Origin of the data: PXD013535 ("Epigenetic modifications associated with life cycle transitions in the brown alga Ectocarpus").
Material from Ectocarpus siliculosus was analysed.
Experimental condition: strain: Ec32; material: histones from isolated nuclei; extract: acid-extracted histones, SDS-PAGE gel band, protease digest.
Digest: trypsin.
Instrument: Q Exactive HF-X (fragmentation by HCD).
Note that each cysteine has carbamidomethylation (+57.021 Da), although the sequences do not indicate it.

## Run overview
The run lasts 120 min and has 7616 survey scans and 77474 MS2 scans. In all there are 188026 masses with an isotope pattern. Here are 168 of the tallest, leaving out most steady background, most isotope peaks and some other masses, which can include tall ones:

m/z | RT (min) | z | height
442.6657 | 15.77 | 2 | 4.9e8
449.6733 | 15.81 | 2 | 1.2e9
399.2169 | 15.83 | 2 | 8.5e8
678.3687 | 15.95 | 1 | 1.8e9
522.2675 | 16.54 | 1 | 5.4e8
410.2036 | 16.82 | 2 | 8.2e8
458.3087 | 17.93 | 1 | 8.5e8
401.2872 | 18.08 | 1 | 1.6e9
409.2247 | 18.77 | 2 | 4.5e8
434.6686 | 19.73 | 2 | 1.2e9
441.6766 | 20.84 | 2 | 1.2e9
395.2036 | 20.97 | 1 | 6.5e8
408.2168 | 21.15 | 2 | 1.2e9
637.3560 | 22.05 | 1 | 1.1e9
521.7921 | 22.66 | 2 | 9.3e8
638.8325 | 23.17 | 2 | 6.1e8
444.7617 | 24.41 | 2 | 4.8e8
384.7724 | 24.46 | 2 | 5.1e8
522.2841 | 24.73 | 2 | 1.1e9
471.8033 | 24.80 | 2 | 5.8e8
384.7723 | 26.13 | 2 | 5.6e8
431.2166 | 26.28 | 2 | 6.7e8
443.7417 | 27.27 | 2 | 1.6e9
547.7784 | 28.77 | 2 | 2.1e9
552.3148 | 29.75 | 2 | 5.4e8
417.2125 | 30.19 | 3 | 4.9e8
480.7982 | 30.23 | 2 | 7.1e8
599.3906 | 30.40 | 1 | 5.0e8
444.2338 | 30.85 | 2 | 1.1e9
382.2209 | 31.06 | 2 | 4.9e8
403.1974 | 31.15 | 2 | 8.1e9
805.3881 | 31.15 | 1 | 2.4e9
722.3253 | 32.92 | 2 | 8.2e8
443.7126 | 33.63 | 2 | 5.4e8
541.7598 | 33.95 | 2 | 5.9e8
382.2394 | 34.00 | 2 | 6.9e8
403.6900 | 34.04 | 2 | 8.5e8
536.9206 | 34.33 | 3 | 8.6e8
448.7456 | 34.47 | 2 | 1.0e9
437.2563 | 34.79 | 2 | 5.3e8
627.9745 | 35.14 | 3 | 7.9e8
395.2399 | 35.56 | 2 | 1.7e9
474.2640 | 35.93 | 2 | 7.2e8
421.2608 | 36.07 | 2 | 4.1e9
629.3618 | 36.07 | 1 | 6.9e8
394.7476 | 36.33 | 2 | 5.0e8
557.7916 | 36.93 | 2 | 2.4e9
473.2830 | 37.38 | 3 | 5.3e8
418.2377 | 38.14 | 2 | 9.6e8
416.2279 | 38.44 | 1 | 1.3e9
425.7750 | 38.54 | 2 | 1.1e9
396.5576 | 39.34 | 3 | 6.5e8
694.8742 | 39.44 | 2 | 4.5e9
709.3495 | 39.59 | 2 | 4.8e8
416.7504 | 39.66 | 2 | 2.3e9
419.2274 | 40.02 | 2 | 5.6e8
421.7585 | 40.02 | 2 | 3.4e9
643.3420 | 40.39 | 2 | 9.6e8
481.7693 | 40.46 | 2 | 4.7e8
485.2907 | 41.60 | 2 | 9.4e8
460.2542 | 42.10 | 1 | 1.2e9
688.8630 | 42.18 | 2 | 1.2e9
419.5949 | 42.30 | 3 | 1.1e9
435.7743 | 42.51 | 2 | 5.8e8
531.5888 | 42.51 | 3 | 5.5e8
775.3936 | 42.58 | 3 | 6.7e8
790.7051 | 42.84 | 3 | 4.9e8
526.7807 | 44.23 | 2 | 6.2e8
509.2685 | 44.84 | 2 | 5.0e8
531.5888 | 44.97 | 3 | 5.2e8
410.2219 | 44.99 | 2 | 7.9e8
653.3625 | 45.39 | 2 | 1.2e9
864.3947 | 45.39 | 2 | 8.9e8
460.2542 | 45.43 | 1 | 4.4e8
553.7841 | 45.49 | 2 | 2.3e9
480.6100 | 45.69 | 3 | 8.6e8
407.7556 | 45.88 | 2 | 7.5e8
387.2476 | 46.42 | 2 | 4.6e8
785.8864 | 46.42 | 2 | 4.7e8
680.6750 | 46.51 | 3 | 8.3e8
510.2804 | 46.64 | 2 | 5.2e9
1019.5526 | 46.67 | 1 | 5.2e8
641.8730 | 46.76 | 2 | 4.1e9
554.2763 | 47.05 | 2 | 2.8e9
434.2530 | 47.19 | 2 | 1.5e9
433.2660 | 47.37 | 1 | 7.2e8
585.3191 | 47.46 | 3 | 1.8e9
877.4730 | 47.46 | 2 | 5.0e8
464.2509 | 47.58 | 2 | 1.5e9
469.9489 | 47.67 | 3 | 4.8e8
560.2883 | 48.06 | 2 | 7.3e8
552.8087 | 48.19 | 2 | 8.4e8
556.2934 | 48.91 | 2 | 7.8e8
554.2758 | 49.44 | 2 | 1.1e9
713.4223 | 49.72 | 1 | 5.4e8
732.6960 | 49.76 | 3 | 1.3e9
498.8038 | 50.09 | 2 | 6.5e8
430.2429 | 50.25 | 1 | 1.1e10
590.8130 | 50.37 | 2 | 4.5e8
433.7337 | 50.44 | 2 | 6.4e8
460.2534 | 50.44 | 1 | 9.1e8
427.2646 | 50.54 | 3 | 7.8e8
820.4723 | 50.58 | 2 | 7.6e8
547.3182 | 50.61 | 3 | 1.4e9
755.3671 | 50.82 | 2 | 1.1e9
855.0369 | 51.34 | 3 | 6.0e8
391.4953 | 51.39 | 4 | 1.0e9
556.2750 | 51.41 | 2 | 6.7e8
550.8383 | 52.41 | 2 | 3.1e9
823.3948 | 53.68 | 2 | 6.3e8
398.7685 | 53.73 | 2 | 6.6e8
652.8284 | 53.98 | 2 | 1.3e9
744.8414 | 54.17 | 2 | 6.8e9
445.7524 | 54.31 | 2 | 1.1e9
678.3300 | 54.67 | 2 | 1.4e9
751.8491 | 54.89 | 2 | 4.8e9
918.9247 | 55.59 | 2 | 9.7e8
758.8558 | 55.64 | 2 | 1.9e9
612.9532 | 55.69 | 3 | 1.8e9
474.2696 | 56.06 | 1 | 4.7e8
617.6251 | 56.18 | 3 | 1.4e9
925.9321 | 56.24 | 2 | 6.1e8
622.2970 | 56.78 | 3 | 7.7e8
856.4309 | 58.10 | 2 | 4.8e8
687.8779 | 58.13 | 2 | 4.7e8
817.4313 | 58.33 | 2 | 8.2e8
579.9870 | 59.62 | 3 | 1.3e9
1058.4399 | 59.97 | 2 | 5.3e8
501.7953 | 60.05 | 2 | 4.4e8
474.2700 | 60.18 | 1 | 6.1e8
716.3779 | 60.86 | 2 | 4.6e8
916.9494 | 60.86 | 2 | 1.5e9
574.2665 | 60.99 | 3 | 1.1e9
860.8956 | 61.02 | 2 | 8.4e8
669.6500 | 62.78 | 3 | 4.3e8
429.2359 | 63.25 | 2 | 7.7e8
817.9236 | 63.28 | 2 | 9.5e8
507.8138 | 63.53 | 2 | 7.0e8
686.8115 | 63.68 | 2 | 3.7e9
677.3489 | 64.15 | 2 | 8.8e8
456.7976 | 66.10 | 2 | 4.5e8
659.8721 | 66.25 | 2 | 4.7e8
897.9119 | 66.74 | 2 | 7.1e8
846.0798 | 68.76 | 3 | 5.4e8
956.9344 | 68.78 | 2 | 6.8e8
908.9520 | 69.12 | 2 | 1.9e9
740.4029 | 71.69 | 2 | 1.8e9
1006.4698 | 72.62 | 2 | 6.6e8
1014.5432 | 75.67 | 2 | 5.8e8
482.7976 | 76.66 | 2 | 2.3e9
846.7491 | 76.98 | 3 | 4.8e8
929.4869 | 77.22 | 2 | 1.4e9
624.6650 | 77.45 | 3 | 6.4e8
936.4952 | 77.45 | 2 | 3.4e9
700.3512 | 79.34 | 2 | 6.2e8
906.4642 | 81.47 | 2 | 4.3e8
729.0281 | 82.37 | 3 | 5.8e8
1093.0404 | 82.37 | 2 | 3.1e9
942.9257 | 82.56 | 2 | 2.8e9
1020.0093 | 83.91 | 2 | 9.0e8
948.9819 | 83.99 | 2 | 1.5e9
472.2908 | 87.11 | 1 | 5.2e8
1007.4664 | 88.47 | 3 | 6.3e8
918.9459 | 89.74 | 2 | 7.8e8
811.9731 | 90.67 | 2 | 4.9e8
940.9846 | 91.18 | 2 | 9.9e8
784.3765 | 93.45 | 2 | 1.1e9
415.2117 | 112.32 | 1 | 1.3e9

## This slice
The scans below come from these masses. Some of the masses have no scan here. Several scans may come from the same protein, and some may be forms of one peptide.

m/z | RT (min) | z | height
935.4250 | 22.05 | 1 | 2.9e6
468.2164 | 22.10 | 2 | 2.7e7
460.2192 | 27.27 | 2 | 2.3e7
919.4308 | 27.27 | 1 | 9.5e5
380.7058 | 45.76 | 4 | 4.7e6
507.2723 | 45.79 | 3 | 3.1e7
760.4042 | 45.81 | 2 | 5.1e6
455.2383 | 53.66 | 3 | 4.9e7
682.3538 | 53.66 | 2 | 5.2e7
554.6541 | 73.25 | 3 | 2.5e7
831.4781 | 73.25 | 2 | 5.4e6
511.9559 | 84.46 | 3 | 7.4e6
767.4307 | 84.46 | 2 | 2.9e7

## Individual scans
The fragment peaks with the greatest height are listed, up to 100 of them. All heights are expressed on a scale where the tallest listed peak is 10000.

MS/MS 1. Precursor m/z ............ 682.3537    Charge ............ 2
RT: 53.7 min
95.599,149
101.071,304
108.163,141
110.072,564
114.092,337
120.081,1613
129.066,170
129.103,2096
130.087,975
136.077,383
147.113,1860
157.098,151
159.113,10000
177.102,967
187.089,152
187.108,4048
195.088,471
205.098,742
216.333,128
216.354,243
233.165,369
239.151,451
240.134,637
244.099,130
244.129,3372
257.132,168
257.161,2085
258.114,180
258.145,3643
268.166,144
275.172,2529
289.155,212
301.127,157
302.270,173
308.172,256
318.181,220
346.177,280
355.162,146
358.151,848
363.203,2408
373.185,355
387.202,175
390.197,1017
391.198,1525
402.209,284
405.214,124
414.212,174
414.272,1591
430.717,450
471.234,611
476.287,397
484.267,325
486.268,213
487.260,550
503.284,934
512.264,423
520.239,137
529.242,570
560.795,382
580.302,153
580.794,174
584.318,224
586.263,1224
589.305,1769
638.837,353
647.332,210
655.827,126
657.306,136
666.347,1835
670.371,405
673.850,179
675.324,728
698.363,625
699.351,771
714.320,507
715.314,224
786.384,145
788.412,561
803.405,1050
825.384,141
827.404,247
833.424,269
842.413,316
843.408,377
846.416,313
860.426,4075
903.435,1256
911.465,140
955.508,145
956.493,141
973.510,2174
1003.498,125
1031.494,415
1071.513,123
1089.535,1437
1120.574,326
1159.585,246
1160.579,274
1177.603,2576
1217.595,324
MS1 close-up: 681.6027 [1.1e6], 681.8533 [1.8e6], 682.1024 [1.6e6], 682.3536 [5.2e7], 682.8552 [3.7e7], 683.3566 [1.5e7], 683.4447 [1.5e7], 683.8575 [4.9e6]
Proposed sequence: SVGFIGHYLDQK [near certain]
Protein: ATP-citrate synthase (Esi_0175_0014, D7FN48)
Fragment ions: y1 = 147.113 | y2 = 275.172 | y3 = 390.197 | y4 = 503.284 | y5 = 666.347 | y6 = 803.405 | y6^2 = 402.209 | y7 = 860.426 | y7^2 = 430.717 | y8 = 973.510 | y8^2 = 487.260 | y9 = 1120.574 | y9^2 = 560.795 | y10 = 1177.603 | y10^2 = 589.305 | y11^2 = 638.837 | b2 = 187.108 | b3 = 244.129 | b4 = 391.198 | b7 = 698.363 | b10 = 1089.535 | b11 = 1217.595 | y1-H2O = 129.103 | y1-NH3 = 130.087 | y2-H2O = 257.161 | y2-NH3 = 258.145 | y6-NH3 = 786.384 | y7-H2O = 842.413 | y8-H2O = 955.508 | y10-H2O = 1159.585 | y10-NH3 = 1160.579 | y10-H2O^2 = 580.302 | y10-NH3^2 = 580.794 | b4-H2O = 373.185 | b5-H2O = 486.268 | b8-H2O = 843.408 | b9-H2O = 956.493 | a2 = 159.113 | a4 = 363.203 | a7 = 670.371 | int VG = 157.098 | int GF-CO = 177.102 | int GH = 195.088 | int GF = 205.098 | int HY = 301.127 | int IGH = 308.172 | int GFI = 318.181 | int GHY = 358.151 | int HYL = 414.212 | int IGHY = 471.234 | int YLDQ = 520.239 | int HYLD = 529.242 | imm(Q) = 101.071 | imm(H) = 110.072 | imm(F) = 120.081 | imm(Y) = 136.077

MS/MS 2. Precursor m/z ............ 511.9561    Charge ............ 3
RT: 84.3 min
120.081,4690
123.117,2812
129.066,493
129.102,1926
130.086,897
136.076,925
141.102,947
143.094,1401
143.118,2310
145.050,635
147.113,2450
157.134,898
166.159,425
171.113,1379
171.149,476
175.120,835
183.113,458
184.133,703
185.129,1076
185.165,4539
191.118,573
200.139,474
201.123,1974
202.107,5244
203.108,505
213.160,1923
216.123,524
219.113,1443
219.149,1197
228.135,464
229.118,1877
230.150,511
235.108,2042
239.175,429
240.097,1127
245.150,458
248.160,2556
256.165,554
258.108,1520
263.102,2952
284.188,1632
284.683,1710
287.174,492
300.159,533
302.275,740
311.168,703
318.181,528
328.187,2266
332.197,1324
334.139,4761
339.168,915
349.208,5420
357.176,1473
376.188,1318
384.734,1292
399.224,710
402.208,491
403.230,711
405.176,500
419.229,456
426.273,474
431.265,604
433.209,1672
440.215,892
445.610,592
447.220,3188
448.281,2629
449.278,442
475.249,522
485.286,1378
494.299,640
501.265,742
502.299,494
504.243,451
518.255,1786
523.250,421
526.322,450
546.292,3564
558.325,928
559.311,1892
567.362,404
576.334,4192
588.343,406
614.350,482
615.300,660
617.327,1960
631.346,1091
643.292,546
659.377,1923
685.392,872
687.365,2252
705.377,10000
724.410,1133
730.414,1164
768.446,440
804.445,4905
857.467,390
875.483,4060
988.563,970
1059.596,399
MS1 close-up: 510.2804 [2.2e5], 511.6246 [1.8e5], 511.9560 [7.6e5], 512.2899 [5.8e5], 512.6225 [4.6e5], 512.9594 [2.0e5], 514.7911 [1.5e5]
Proposed sequence: VLDFALAVEQVTTK [near certain]
Protein: ATP-citrate synthase (Esi_0175_0014, D7FN48)
Fragment ions: y1 = 147.113 | y2 = 248.160 | y3 = 349.208 | y4 = 448.281 | y5 = 576.334 | y6 = 705.377 | y7 = 804.445 | y8 = 875.483 | y9 = 988.563 | y10 = 1059.596 | b2 = 213.160 | b3 = 328.187 | b5 = 546.292 | b6 = 659.377 | b7 = 730.414 | y1-H2O = 129.102 | y1-NH3 = 130.086 | y2-H2O = 230.150 | y5-H2O = 558.325 | y5-NH3 = 559.311 | y6-H2O = 687.365 | y8-H2O = 857.467 | a2 = 185.165 | int AV-CO = 143.118 | int AL-CO = 157.134 | int AV = 171.113 | int VT-H2O = 183.113 | int AL = 185.129 | int FA-CO = 191.118 | int QV-CO = 200.139 | int VT = 201.123 | int FA = 219.113 | int QV = 228.135 | int LD = 229.118 | int DF-CO = 235.108 | int EQ-H2O = 240.097 | int ALA = 256.165 | int EQ = 258.108 | int DF = 263.102 | int FAL = 332.197 | int DFA = 334.139 | int VEQ-H2O = 339.168 | int VEQ = 357.176 | int LDF = 376.188 | int LDFA = 447.220 | imm(F) = 120.081

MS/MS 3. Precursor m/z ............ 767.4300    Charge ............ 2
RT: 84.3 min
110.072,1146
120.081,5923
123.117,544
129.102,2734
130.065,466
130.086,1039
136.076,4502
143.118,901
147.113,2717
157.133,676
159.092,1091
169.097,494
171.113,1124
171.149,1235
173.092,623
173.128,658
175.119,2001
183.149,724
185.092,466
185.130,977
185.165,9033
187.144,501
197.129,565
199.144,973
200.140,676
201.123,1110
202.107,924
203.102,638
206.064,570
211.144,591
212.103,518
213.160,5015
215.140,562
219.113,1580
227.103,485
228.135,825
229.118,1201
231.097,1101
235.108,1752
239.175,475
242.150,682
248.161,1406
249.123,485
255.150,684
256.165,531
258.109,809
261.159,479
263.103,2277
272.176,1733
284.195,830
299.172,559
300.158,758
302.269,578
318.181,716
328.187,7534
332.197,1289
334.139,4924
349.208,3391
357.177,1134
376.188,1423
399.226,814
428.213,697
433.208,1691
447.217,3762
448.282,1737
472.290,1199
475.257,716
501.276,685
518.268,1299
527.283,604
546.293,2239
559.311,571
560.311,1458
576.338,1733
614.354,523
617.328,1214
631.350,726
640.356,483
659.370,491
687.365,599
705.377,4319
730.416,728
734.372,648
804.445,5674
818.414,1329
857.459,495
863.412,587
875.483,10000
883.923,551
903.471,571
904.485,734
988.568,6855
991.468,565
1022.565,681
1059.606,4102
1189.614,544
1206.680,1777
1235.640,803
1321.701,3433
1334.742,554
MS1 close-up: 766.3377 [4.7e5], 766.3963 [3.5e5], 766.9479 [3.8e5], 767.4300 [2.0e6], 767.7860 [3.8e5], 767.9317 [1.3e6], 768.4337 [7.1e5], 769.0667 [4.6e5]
Same neutral mass as scan 2, in a different charge state and at about the same time. Recurring here: scan 2's y3, y4, y5, y6, y7, y8, y9 and y10.
Proposed sequence: VLDFALAVEQVTTK [near certain]
Protein: ATP-citrate synthase (Esi_0175_0014, D7FN48)
Fragment ions: y1 = 147.113 | y2 = 248.161 | y3 = 349.208 | y4 = 448.282 | y5 = 576.338 | y6 = 705.377 | y7 = 804.445 | y8 = 875.483 | y9 = 988.568 | y10 = 1059.606 | y11 = 1206.680 | y12 = 1321.701 | b2 = 213.160 | b3 = 328.187 | b4 = 475.257 | b5 = 546.293 | b6 = 659.370 | b7 = 730.416 | y1-H2O = 129.102 | y1-NH3 = 130.086 | y5-NH3 = 559.311 | y6-H2O = 687.365 | a2 = 185.165 | int AV-CO = 143.118 | int AL-CO = 157.133 | int AV = 171.113 | int VT-CO = 173.128 | int TT-H2O = 185.092 | int AL = 185.130 | int QV-CO = 200.140 | int VT = 201.123 | int TT = 203.102 | int FA = 219.113 | int QV = 228.135 | int LD = 229.118 | int DF-CO = 235.108 | int ALA = 256.165 | int EQ = 258.109 | int DF = 263.103 | int LAV = 284.195 | int AVE = 300.158 | int FAL = 332.197 | int DFA = 334.139 | int VEQ = 357.177 | int LDF = 376.188 | int AVEQ = 428.213 | imm(F) = 120.081

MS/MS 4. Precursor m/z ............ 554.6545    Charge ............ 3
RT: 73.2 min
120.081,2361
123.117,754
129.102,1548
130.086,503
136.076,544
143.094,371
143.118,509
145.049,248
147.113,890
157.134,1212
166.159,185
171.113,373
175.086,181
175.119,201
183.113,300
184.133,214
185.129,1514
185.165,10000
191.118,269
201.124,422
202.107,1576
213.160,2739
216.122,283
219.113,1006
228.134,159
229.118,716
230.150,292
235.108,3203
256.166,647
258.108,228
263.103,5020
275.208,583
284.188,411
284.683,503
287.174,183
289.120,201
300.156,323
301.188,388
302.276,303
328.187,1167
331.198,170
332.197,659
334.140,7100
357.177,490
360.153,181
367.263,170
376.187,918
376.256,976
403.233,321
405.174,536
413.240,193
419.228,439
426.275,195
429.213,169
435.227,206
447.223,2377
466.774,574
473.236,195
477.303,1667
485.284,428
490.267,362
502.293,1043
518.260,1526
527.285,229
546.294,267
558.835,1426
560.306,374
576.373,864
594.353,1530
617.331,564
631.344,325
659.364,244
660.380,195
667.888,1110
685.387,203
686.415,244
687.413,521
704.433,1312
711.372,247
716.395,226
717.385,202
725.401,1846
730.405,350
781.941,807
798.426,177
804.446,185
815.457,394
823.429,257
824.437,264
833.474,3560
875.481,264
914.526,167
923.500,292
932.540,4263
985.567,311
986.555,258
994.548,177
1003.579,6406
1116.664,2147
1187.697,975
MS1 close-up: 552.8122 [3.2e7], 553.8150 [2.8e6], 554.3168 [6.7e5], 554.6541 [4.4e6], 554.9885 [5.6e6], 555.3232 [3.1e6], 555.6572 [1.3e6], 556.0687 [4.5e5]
Against scan 2, this peptide measures about 128.10 Da heavier. Shared peaks include that scan's b2, b3, b5 and y1. Shifted by that mass: scan 2's y2 to 376.256 (y3 here), y3 to 477.303 (y4 here), y4 to 576.373 (y5 here), y5 to 704.433 (y6 here), y6 to 833.474 (y7 here).
Proposed sequence: VLDFALAVEQVTTKK [near certain]
Protein: ATP-citrate synthase (Esi_0175_0014, D7FN48)
Fragment ions: y1 = 147.113 | y2 = 275.208 | y3 = 376.256 | y4 = 477.303 | y5 = 576.373 | y6 = 704.433 | y7 = 833.474 | y8 = 932.540 | y8^2 = 466.774 | y9 = 1003.579 | y9^2 = 502.293 | y10 = 1116.664 | y10^2 = 558.835 | y11 = 1187.697 | y11^2 = 594.353 | y12^2 = 667.888 | y13^2 = 725.401 | y14^2 = 781.941 | b2 = 213.160 | b3 = 328.187 | b5 = 546.294 | y1-H2O = 129.102 | y1-NH3 = 130.086 | y4-H2O^2 = 230.150 | y6-H2O = 686.415 | y7-H2O = 815.457 | y8-H2O = 914.526 | y9-H2O = 985.567 | y9-NH3 = 986.555 | y13-H2O^2 = 716.395 | a2 = 185.165 | int AV-CO = 143.118 | int AL-CO = 157.134 | int AV = 171.113 | int VT-H2O = 183.113 | int AL = 185.129 | int FA-CO = 191.118 | int VT = 201.124 | int FA = 219.113 | int QV = 228.134 | int LD = 229.118 | int DF-CO = 235.108 | int ALA = 256.166 | int EQ = 258.108 | int DF = 263.103 | int AVE = 300.156 | int TTK = 331.198 | int FAL = 332.197 | int DFA = 334.140 | int VEQ = 357.177 | int LDF = 376.187 | int FALA = 403.233 | int LAVE = 413.240 | int LDFA = 447.223 | imm(F) = 120.081

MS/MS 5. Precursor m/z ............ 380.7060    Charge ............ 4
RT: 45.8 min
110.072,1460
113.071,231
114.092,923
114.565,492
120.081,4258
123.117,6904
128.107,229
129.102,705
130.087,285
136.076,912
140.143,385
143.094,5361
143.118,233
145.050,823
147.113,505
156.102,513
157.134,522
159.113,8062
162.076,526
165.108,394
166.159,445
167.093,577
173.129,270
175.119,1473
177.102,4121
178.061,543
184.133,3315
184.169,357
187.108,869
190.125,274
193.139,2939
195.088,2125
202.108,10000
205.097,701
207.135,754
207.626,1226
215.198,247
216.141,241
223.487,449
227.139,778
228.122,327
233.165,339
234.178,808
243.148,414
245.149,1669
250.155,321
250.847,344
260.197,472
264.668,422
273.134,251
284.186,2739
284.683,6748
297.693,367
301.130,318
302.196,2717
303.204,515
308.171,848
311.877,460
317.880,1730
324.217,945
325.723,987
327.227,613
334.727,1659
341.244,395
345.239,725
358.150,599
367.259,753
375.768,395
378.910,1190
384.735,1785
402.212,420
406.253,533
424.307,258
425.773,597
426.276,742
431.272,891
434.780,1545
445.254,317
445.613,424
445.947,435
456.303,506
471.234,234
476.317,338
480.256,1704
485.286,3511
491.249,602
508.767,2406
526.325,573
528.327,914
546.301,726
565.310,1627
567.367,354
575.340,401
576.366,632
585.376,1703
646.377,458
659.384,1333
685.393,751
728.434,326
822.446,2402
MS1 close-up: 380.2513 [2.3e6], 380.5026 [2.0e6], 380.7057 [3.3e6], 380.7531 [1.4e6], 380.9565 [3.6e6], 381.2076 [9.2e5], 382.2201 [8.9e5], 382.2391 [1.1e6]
Against scan 1, the neutral mass is about 156.10 Da heavier. Shared peaks include that scan's b2. Shifted by that mass, divided by the ion's charge: scan 1's y2 to 431.272 (y3 here), y3 to 546.301 (y4 here), y4 to 659.384 (y5 here), y5 to 822.446 (y6 here), y6^2 to 480.256 (y7^2 here).
Proposed sequence: SVGFIGHYLDQKR [near certain]
Protein: ATP-citrate synthase (Esi_0175_0014, D7FN48)
Fragment ions: y1 = 175.119 | y3 = 431.272 | y3^2 = 216.141 | y4 = 546.301 | y5 = 659.384 | y6 = 822.446 | y7^2 = 480.256 | y8^2 = 508.767 | y9^2 = 565.310 | b2 = 187.108 | y3-NH3^2 = 207.626 | a2 = 159.113 | int IGH = 308.171 | int GHY = 358.150 | int IGHY = 471.234 | imm(H) = 110.072 | imm(F) = 120.081 | imm(Y) = 136.076

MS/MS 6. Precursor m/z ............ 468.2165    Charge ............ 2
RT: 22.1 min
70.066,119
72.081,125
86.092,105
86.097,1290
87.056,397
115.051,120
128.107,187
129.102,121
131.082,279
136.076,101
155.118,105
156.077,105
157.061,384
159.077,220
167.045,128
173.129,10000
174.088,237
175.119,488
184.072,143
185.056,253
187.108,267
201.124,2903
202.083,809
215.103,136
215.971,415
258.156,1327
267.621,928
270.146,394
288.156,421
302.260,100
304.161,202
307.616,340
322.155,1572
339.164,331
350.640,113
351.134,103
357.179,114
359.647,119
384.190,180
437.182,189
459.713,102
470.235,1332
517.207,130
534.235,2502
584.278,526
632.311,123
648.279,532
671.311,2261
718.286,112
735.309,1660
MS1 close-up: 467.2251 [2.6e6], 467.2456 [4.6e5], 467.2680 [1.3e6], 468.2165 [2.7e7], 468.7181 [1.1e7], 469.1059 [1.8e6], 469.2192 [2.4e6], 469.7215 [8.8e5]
Proposed sequence: SLSNPDM[Oxidation]R [near certain]
Protein: ATP-citrate synthase (Esi_0175_0014, D7FN48)
Fragment ions: y1 = 175.119 | y2 = 322.155 | y3 = 437.182 | y4 = 534.235 | y4^2 = 267.621 | y5 = 648.279 | y6 = 735.309 | b2 = 201.124 | b3 = 288.156 | y2-CH4SO = 258.156 | y4-CH4SO = 470.235 | y4-NH3 = 517.207 | y5-CH4SO = 584.278 | y6-CH4SO = 671.311 | y6-NH3 = 718.286 | y6-NH3^2 = 359.647 | b3-H2O = 270.146 | b4-H2O = 384.190 | a2 = 173.129 | int SN-CO = 174.088 | int SN-H2O = 184.072 | int SN = 202.083 | imm(P) = 70.066 | imm(L/I) = 86.097 | imm(N) = 87.056

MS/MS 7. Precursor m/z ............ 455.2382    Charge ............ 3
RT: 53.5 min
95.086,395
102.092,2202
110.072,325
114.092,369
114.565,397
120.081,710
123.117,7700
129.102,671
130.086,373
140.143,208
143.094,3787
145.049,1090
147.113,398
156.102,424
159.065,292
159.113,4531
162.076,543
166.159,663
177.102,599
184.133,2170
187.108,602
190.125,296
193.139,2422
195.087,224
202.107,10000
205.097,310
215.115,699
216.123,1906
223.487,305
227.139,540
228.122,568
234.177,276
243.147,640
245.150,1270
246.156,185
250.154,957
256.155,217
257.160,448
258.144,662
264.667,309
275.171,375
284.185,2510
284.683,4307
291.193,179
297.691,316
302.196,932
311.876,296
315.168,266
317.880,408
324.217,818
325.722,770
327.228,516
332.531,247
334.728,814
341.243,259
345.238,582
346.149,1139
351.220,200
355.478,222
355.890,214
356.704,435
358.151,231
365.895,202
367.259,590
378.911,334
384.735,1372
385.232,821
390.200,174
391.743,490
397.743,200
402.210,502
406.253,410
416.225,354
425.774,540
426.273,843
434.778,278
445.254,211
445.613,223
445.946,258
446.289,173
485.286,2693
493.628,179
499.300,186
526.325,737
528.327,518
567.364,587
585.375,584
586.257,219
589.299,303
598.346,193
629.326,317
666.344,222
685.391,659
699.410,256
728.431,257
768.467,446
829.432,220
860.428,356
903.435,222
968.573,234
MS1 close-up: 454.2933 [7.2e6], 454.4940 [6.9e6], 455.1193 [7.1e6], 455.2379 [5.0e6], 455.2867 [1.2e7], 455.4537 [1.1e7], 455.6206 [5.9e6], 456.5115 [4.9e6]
Same neutral mass as scan 1, at another charge and at about the same time. Recurring here: scan 1's b2, y1, y2, y3, y5, y6^2, y7 and y10^2.
Proposed sequence: SVGFIGHYLDQK [very likely]
Protein: ATP-citrate synthase (Esi_0175_0014, D7FN48)
Fragment ions: y1 = 147.113 | y2 = 275.171 | y3 = 390.200 | y5 = 666.344 | y6^2 = 402.210 | y7 = 860.428 | y10^2 = 589.299 | b2 = 187.108 | y1-H2O = 129.102 | y1-NH3 = 130.086 | y2-H2O = 257.160 | y2-NH3 = 258.144 | a2 = 159.113 | imm(H) = 110.072 | imm(F) = 120.081

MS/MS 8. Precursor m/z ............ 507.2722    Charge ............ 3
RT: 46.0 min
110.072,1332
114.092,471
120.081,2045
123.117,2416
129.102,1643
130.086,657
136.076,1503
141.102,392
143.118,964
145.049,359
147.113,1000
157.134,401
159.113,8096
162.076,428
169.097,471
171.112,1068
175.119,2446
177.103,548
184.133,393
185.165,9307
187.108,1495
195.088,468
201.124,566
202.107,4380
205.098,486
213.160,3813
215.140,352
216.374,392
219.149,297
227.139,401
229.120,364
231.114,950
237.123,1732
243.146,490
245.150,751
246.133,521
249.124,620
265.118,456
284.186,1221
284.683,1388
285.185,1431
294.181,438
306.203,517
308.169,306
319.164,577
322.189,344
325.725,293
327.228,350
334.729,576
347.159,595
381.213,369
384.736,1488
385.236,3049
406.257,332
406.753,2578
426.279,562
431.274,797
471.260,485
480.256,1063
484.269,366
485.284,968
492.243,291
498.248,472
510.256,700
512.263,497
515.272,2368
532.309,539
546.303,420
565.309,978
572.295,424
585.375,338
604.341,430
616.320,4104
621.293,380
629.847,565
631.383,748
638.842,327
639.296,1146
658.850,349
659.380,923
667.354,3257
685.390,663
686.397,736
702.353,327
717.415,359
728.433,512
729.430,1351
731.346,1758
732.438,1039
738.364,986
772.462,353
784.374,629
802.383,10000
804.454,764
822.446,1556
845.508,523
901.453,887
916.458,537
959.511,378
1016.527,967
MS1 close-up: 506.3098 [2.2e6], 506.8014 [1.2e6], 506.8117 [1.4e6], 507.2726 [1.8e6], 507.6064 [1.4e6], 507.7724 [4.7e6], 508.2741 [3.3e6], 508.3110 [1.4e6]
Same neutral mass as scan 5, at another charge and at about the same time. The peaks in common include that scan's b2, y1, y3, y4, y5, y6, y7^2 and y9^2.
Proposed sequence: SVGFIGHYLDQKR [near certain]
Protein: ATP-citrate synthase (Esi_0175_0014, D7FN48)
Fragment ions: y1 = 175.119 | y3 = 431.274 | y4 = 546.303 | y5 = 659.380 | y6 = 822.446 | y7 = 959.511 | y7^2 = 480.256 | y8 = 1016.527 | y9^2 = 565.309 | y10^2 = 638.842 | y11^2 = 667.354 | b2 = 187.108 | b2-H2O = 169.097 | a2 = 159.113 | int IGH = 308.169 | imm(H) = 110.072 | imm(F) = 120.081 | imm(Y) = 136.076
Probably co-isolated: LVADTPGWR (2+), giving b2 = 213.160 | y4 = 515.272 | y5 = 616.320 | y6 = 731.346 | y7 = 802.383 | y8 = 901.453

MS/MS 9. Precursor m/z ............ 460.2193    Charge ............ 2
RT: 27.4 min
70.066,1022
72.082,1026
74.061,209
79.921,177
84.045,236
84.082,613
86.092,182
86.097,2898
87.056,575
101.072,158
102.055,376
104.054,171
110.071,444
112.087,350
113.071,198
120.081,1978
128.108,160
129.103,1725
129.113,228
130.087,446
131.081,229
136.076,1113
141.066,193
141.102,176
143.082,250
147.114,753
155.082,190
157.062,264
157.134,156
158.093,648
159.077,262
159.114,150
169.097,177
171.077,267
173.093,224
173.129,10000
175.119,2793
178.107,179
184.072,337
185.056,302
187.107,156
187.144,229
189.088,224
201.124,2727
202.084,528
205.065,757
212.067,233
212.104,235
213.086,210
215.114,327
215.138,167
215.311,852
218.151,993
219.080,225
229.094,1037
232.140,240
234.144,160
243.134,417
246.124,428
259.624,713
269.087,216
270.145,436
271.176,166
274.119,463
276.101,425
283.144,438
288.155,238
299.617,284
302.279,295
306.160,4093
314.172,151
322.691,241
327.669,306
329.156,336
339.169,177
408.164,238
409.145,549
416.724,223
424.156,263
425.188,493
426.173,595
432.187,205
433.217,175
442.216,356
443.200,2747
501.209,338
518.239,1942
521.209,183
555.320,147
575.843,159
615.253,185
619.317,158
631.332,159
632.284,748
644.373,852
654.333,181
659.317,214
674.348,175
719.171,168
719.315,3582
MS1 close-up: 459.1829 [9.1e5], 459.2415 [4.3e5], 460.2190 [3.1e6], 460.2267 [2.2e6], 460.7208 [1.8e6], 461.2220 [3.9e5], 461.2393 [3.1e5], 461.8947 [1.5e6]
Compared with scan 6, this peptide measures about 15.99 Da lighter. Shared peaks include that scan's b2, b3 and y1. Moved by the same mass, divided by the ion's charge: scan 6's y2 to 306.160, y4 to 518.239, y4^2 to 259.624, y5 to 632.284, y6 to 719.315.
Proposed sequence: SLSNPDMR [very likely]
Protein: ATP-citrate synthase (Esi_0175_0014, D7FN48)
Fragment ions: y1 = 175.119 | y2 = 306.160 | y4 = 518.239 | y4^2 = 259.624 | y5 = 632.284 | y6 = 719.315 | b2 = 201.124 | b3 = 288.155 | y1-NH3 = 158.093 | y4-NH3 = 501.209 | y5-NH3 = 615.253 | b3-H2O = 270.145 | a2 = 173.129 | int SN-H2O = 184.072 | int SN = 202.084 | int NP = 212.104 | int PD = 213.086 | imm(P) = 70.066 | imm(L/I) = 86.097 | imm(N) = 87.056 | imm(M) = 104.054 | imm(R-NH3) = 112.087 | imm(R) = 129.113

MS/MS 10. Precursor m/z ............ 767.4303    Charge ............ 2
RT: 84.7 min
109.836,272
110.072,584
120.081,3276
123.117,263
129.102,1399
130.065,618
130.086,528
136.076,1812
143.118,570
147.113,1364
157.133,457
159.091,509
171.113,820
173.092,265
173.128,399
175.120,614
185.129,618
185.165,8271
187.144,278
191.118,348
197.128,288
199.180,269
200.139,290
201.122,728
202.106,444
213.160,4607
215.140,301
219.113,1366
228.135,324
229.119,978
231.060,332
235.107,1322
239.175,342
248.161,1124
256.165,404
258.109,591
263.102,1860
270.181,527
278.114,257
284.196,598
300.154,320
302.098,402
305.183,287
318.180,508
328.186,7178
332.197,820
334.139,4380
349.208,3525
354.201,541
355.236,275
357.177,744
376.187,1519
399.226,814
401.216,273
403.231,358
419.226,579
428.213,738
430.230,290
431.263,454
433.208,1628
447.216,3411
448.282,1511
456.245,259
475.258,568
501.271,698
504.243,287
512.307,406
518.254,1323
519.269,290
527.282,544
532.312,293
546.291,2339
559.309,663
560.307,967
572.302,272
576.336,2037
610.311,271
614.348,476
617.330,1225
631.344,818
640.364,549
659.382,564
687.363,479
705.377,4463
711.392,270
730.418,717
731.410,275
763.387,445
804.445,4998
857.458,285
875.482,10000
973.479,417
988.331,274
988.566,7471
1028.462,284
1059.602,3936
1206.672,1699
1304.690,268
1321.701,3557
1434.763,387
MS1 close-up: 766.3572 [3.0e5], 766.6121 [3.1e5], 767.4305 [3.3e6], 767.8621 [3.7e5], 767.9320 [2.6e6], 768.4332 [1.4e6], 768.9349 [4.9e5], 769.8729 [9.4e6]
Same neutral mass as scan 2, at another charge and at about the same time. Recurring here: scan 2's y2, y3, y5, y6, y7, y8, y9 and y10.
Proposed sequence: VLDFALAVEQVTTK [near certain]
Protein: ATP-citrate synthase (Esi_0175_0014, D7FN48)
Fragment ions: y1 = 147.113 | y2 = 248.161 | y3 = 349.208 | y5 = 576.336 | y6 = 705.377 | y7 = 804.445 | y8 = 875.482 | y9 = 988.566 | y10 = 1059.602 | y11 = 1206.672 | y12 = 1321.701 | b2 = 213.160 | b3 = 328.186 | b4 = 475.258 | b5 = 546.291 | b6 = 659.382 | b7 = 730.418 | y1-H2O = 129.102 | y1-NH3 = 130.086 | y5-NH3 = 559.309 | y6-H2O = 687.363 | a2 = 185.165 | int AV-CO = 143.118 | int AL-CO = 157.133 | int AV = 171.113 | int VT-CO = 173.128 | int AL = 185.129 | int FA-CO = 191.118 | int QV-CO = 200.139 | int VT = 201.122 | int FA = 219.113 | int QV = 228.135 | int LD = 229.119 | int DF-CO = 235.107 | int ALA = 256.165 | int EQ = 258.109 | int DF = 263.102 | int LAV = 284.196 | int AVE = 300.154 | int FAL = 332.197 | int DFA = 334.139 | int ALAV = 355.236 | int VEQ = 357.177 | int LDF = 376.187 | int FALA = 403.231 | int AVEQ = 428.213 | int QVTT = 430.230 | int VEQV = 456.245 | imm(F) = 120.081

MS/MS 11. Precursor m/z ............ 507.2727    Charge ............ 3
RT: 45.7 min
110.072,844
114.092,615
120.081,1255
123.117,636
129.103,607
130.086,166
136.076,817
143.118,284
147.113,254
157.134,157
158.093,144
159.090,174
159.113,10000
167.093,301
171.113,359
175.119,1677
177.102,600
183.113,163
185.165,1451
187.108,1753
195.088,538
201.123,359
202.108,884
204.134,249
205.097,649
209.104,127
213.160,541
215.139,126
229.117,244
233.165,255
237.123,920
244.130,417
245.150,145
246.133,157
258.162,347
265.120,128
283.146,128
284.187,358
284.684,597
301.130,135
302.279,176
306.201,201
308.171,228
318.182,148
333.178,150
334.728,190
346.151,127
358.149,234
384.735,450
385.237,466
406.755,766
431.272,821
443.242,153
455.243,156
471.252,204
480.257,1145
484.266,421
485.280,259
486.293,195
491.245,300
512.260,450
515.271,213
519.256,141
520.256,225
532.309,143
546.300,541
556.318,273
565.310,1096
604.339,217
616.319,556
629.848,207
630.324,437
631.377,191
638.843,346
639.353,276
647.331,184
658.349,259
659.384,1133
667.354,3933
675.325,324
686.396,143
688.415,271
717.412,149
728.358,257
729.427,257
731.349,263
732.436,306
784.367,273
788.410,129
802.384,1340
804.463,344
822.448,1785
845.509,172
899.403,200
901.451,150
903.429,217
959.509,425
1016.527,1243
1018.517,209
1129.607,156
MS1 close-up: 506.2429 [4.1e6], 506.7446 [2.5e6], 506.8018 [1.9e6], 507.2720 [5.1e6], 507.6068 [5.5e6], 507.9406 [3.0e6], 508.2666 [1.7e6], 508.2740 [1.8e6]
The same neutral mass as scan 5, at another charge and at about the same time. The peaks in common include scan 5's b2, y1, y3, y4, y5, y6, y7^2 and y9^2.
Proposed sequence: SVGFIGHYLDQKR [near certain]
Protein: ATP-citrate synthase (Esi_0175_0014, D7FN48)
Fragment ions: y1 = 175.119 | y3 = 431.272 | y4 = 546.300 | y5 = 659.384 | y6 = 822.448 | y7 = 959.509 | y7^2 = 480.257 | y8 = 1016.527 | y9 = 1129.607 | y9^2 = 565.310 | y10^2 = 638.843 | y11^2 = 667.354 | b2 = 187.108 | b3 = 244.130 | y1-NH3 = 158.093 | y7-H2O^2 = 471.252 | y11-H2O^2 = 658.349 | a2 = 159.113 | int IG-CO = 143.118 | int GH-CO = 167.093 | int IG = 171.113 | int GF-CO = 177.102 | int GH = 195.088 | int LD-CO = 201.123 | int GF = 205.097 | int LD = 229.117 | int HY = 301.130 | int IGH = 308.171 | int GFI = 318.182 | int GHY = 358.149 | int FIGH = 455.243 | imm(H) = 110.072 | imm(F) = 120.081 | imm(Y) = 136.076
Probably co-isolated: LVADTPGWR (2+), giving b2 = 213.160 | y4 = 515.271 | y5 = 616.319 | y6 = 731.349 | y7 = 802.384 | y8 = 901.451

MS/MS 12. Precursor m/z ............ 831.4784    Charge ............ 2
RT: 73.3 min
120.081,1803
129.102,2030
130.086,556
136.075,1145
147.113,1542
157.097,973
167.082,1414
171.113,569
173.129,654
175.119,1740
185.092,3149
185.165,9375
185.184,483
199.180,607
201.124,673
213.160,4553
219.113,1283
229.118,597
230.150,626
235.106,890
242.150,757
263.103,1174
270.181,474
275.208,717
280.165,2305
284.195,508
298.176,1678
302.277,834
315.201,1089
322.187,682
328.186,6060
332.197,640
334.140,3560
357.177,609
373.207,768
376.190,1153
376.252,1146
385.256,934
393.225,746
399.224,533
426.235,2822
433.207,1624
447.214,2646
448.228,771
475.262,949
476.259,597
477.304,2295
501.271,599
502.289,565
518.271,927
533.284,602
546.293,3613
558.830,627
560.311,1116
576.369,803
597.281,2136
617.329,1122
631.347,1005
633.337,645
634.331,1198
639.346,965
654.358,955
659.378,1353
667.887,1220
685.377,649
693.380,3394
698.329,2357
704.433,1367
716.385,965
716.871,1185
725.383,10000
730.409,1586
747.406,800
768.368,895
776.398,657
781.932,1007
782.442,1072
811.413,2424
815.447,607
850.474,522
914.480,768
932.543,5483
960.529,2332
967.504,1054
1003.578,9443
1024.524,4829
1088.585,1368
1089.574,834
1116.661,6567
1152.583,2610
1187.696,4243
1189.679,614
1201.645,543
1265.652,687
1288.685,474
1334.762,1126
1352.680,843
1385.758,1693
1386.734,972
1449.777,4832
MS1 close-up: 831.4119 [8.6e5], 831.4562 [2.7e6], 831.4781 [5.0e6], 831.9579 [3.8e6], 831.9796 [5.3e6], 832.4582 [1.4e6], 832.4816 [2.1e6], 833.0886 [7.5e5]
The same neutral mass as scan 4, in a different charge state and at about the same time. Recurring here: scan 4's y8, y9, y9^2, y10, y10^2, y11, y12^2 and y14^2.
Proposed sequence: VLDFALAVEQVTTKK [near certain]
Protein: ATP-citrate synthase (Esi_0175_0014, D7FN48)
Fragment ions: y1 = 147.113 | y2 = 275.208 | y3 = 376.252 | y4 = 477.304 | y5 = 576.369 | y6 = 704.433 | y8 = 932.543 | y9 = 1003.578 | y9^2 = 502.289 | y10 = 1116.661 | y10^2 = 558.830 | y11 = 1187.696 | y12 = 1334.762 | y12^2 = 667.887 | y13 = 1449.777 | y14^2 = 781.932 | b2 = 213.160 | b3 = 328.186 | b4 = 475.262 | b5 = 546.293 | b6 = 659.378 | b7 = 730.409 | y1-H2O = 129.102 | y1-NH3 = 130.086 | y7-H2O = 815.447 | y13-H2O^2 = 716.385 | a2 = 185.165 | int AV = 171.113 | int VT-CO = 173.129 | int VT = 201.124 | int FA = 219.113 | int LD = 229.118 | int TK = 230.150 | int DF-CO = 235.106 | int DF = 263.103 | int LAV = 284.195 | int FAL = 332.197 | int DFA = 334.140 | int VEQ = 357.177 | imm(F) = 120.081

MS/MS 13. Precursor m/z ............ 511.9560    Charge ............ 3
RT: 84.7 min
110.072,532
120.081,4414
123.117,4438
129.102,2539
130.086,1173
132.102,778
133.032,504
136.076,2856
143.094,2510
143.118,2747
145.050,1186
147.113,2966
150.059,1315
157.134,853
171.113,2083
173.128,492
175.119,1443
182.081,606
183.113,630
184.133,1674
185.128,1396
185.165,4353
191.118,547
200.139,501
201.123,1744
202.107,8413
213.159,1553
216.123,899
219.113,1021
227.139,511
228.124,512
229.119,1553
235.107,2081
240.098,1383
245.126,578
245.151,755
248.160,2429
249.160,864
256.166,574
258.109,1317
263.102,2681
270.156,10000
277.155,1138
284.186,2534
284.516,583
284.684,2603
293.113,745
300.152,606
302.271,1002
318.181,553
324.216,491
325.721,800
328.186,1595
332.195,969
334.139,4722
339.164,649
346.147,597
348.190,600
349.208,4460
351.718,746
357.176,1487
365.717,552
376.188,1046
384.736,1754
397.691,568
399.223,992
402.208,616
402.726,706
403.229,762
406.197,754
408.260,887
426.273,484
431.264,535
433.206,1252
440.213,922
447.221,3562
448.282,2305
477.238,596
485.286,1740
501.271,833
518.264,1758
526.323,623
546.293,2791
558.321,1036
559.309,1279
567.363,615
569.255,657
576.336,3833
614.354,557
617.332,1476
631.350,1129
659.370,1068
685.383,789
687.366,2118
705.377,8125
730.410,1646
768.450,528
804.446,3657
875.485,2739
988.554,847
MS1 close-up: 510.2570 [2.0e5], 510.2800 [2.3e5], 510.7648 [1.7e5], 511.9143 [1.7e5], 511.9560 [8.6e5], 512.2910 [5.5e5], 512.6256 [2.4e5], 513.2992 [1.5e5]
The same neutral mass as scan 10, in a different charge state and at about the same time. The peaks in common include that scan's b7, y1, y2, y3, y5, y6, y7 and y8.
Proposed sequence: VLDFALAVEQVTTK [near certain]
Protein: ATP-citrate synthase (Esi_0175_0014, D7FN48)
Fragment ions: y1 = 147.113 | y2 = 248.160 | y3 = 349.208 | y4 = 448.282 | y5 = 576.336 | y6 = 705.377 | y7 = 804.446 | y7^2 = 402.726 | y8 = 875.485 | b2 = 213.159 | b3 = 328.186 | b5 = 546.293 | b6 = 659.370 | b7 = 730.410 | y1-H2O = 129.102 | y1-NH3 = 130.086 | y5-H2O = 558.321 | y5-NH3 = 559.309 | y6-H2O = 687.366 | a2 = 185.165 | int ALA = 256.166 | int FAL = 332.195 | int DFA = 334.139 | int VEQ-H2O = 339.164 | int VEQ = 357.176 | int LDF = 376.188 | int LDFA = 447.221 | imm(F) = 120.081

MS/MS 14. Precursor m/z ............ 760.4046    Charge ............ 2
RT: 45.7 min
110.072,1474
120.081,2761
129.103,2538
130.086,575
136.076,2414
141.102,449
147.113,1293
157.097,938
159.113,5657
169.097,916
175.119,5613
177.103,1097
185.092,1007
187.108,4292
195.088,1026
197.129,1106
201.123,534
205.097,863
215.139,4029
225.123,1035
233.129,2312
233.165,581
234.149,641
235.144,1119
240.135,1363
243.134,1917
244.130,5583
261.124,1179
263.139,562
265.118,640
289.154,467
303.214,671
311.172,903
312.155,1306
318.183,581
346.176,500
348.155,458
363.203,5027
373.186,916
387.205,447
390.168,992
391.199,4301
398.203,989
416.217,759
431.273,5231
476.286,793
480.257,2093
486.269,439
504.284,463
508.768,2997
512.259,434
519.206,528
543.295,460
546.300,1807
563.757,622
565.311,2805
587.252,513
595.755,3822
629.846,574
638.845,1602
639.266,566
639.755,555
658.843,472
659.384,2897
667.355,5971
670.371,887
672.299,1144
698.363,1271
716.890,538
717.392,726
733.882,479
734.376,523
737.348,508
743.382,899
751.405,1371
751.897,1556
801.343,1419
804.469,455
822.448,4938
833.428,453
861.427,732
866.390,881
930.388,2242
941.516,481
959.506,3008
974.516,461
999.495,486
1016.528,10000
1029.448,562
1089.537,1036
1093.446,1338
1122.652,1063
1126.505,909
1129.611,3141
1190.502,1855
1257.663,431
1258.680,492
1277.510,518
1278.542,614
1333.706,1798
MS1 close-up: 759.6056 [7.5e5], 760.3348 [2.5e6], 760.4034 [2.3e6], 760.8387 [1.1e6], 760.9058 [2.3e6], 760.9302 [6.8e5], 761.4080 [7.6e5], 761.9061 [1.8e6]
The same neutral mass as scan 8, at another charge and at about the same time. Shared peaks include scan 8's y5, y6, y7, y7^2, y8, y9^2, y10^2 and y11^2.
Proposed sequence: SVGFIGHYLDQKR [near certain]
Protein: ATP-citrate synthase (Esi_0175_0014, D7FN48)
Fragment ions: y1 = 175.119 | y2 = 303.214 | y3 = 431.273 | y4 = 546.300 | y5 = 659.384 | y6 = 822.448 | y7 = 959.506 | y7^2 = 480.257 | y8 = 1016.528 | y8^2 = 508.768 | y9 = 1129.611 | y9^2 = 565.311 | y10^2 = 638.845 | y11 = 1333.706 | y11^2 = 667.355 | y12^2 = 716.890 | b2 = 187.108 | b3 = 244.130 | b4 = 391.199 | b5 = 504.284 | b7 = 698.363 | b8 = 861.427 | b9 = 974.516 | b10 = 1089.537 | y8-NH3 = 999.495 | y10-H2O = 1258.680 | y10-H2O^2 = 629.846 | y11-NH3^2 = 658.843 | b2-H2O = 169.097 | b4-H2O = 373.186 | b5-H2O = 486.269 | b6-H2O = 543.295 | a2 = 159.113 | a4 = 363.203 | a5 = 476.286 | a7 = 670.371 | a8 = 833.428 | p-H2O^2 = 751.405 | p-NH3^2 = 751.897 | int VG-CO = 129.103 | int VG = 157.097 | int GF-CO = 177.103 | int GH = 195.088 | int GF = 205.097 | int GFI = 318.183 | imm(H) = 110.072 | imm(F) = 120.081 | imm(Y) = 136.076 | y12^2 13C = 717.392
Probably co-isolated: ELSPYEEYM[Oxidation]QSK (2+), giving y1 = 147.113 | b2 = 243.134 | y5 = 672.299 | y6 = 801.343 | y7 = 930.388 | y8 = 1093.446 | y9 = 1190.502

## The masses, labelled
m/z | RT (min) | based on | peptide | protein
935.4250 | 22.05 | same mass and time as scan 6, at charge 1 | SLSNPDM[Oxidation]R | ATP-citrate synthase (D7FN48)
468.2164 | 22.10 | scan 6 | SLSNPDM[Oxidation]R | ATP-citrate synthase (D7FN48)
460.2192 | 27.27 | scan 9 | SLSNPDMR | ATP-citrate synthase (D7FN48)
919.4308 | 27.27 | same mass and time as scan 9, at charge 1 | SLSNPDMR | ATP-citrate synthase (D7FN48)
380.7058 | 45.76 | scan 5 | SVGFIGHYLDQKR | ATP-citrate synthase (D7FN48)
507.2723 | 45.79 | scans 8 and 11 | SVGFIGHYLDQKR | ATP-citrate synthase (D7FN48)
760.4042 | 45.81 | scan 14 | SVGFIGHYLDQKR | ATP-citrate synthase (D7FN48)
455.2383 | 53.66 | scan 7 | SVGFIGHYLDQK | ATP-citrate synthase (D7FN48)
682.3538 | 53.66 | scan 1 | SVGFIGHYLDQK | ATP-citrate synthase (D7FN48)
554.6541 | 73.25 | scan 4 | VLDFALAVEQVTTKK | ATP-citrate synthase (D7FN48)
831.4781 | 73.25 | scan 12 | VLDFALAVEQVTTKK | ATP-citrate synthase (D7FN48)
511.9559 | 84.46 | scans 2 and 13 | VLDFALAVEQVTTK | ATP-citrate synthase (D7FN48)
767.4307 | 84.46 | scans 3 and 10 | VLDFALAVEQVTTK | ATP-citrate synthase (D7FN48)

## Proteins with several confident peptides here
- Scans 1, 2, 3, 4, 5, 6, 7, 8, 9, 10, 11, 12, 13 and 14: 5 peptides of ATP-citrate synthase (Esi_0175_0014, D7FN48). These scans cover residues 980-987, 1004-1018 and 1067-1079 of its 1098 residues.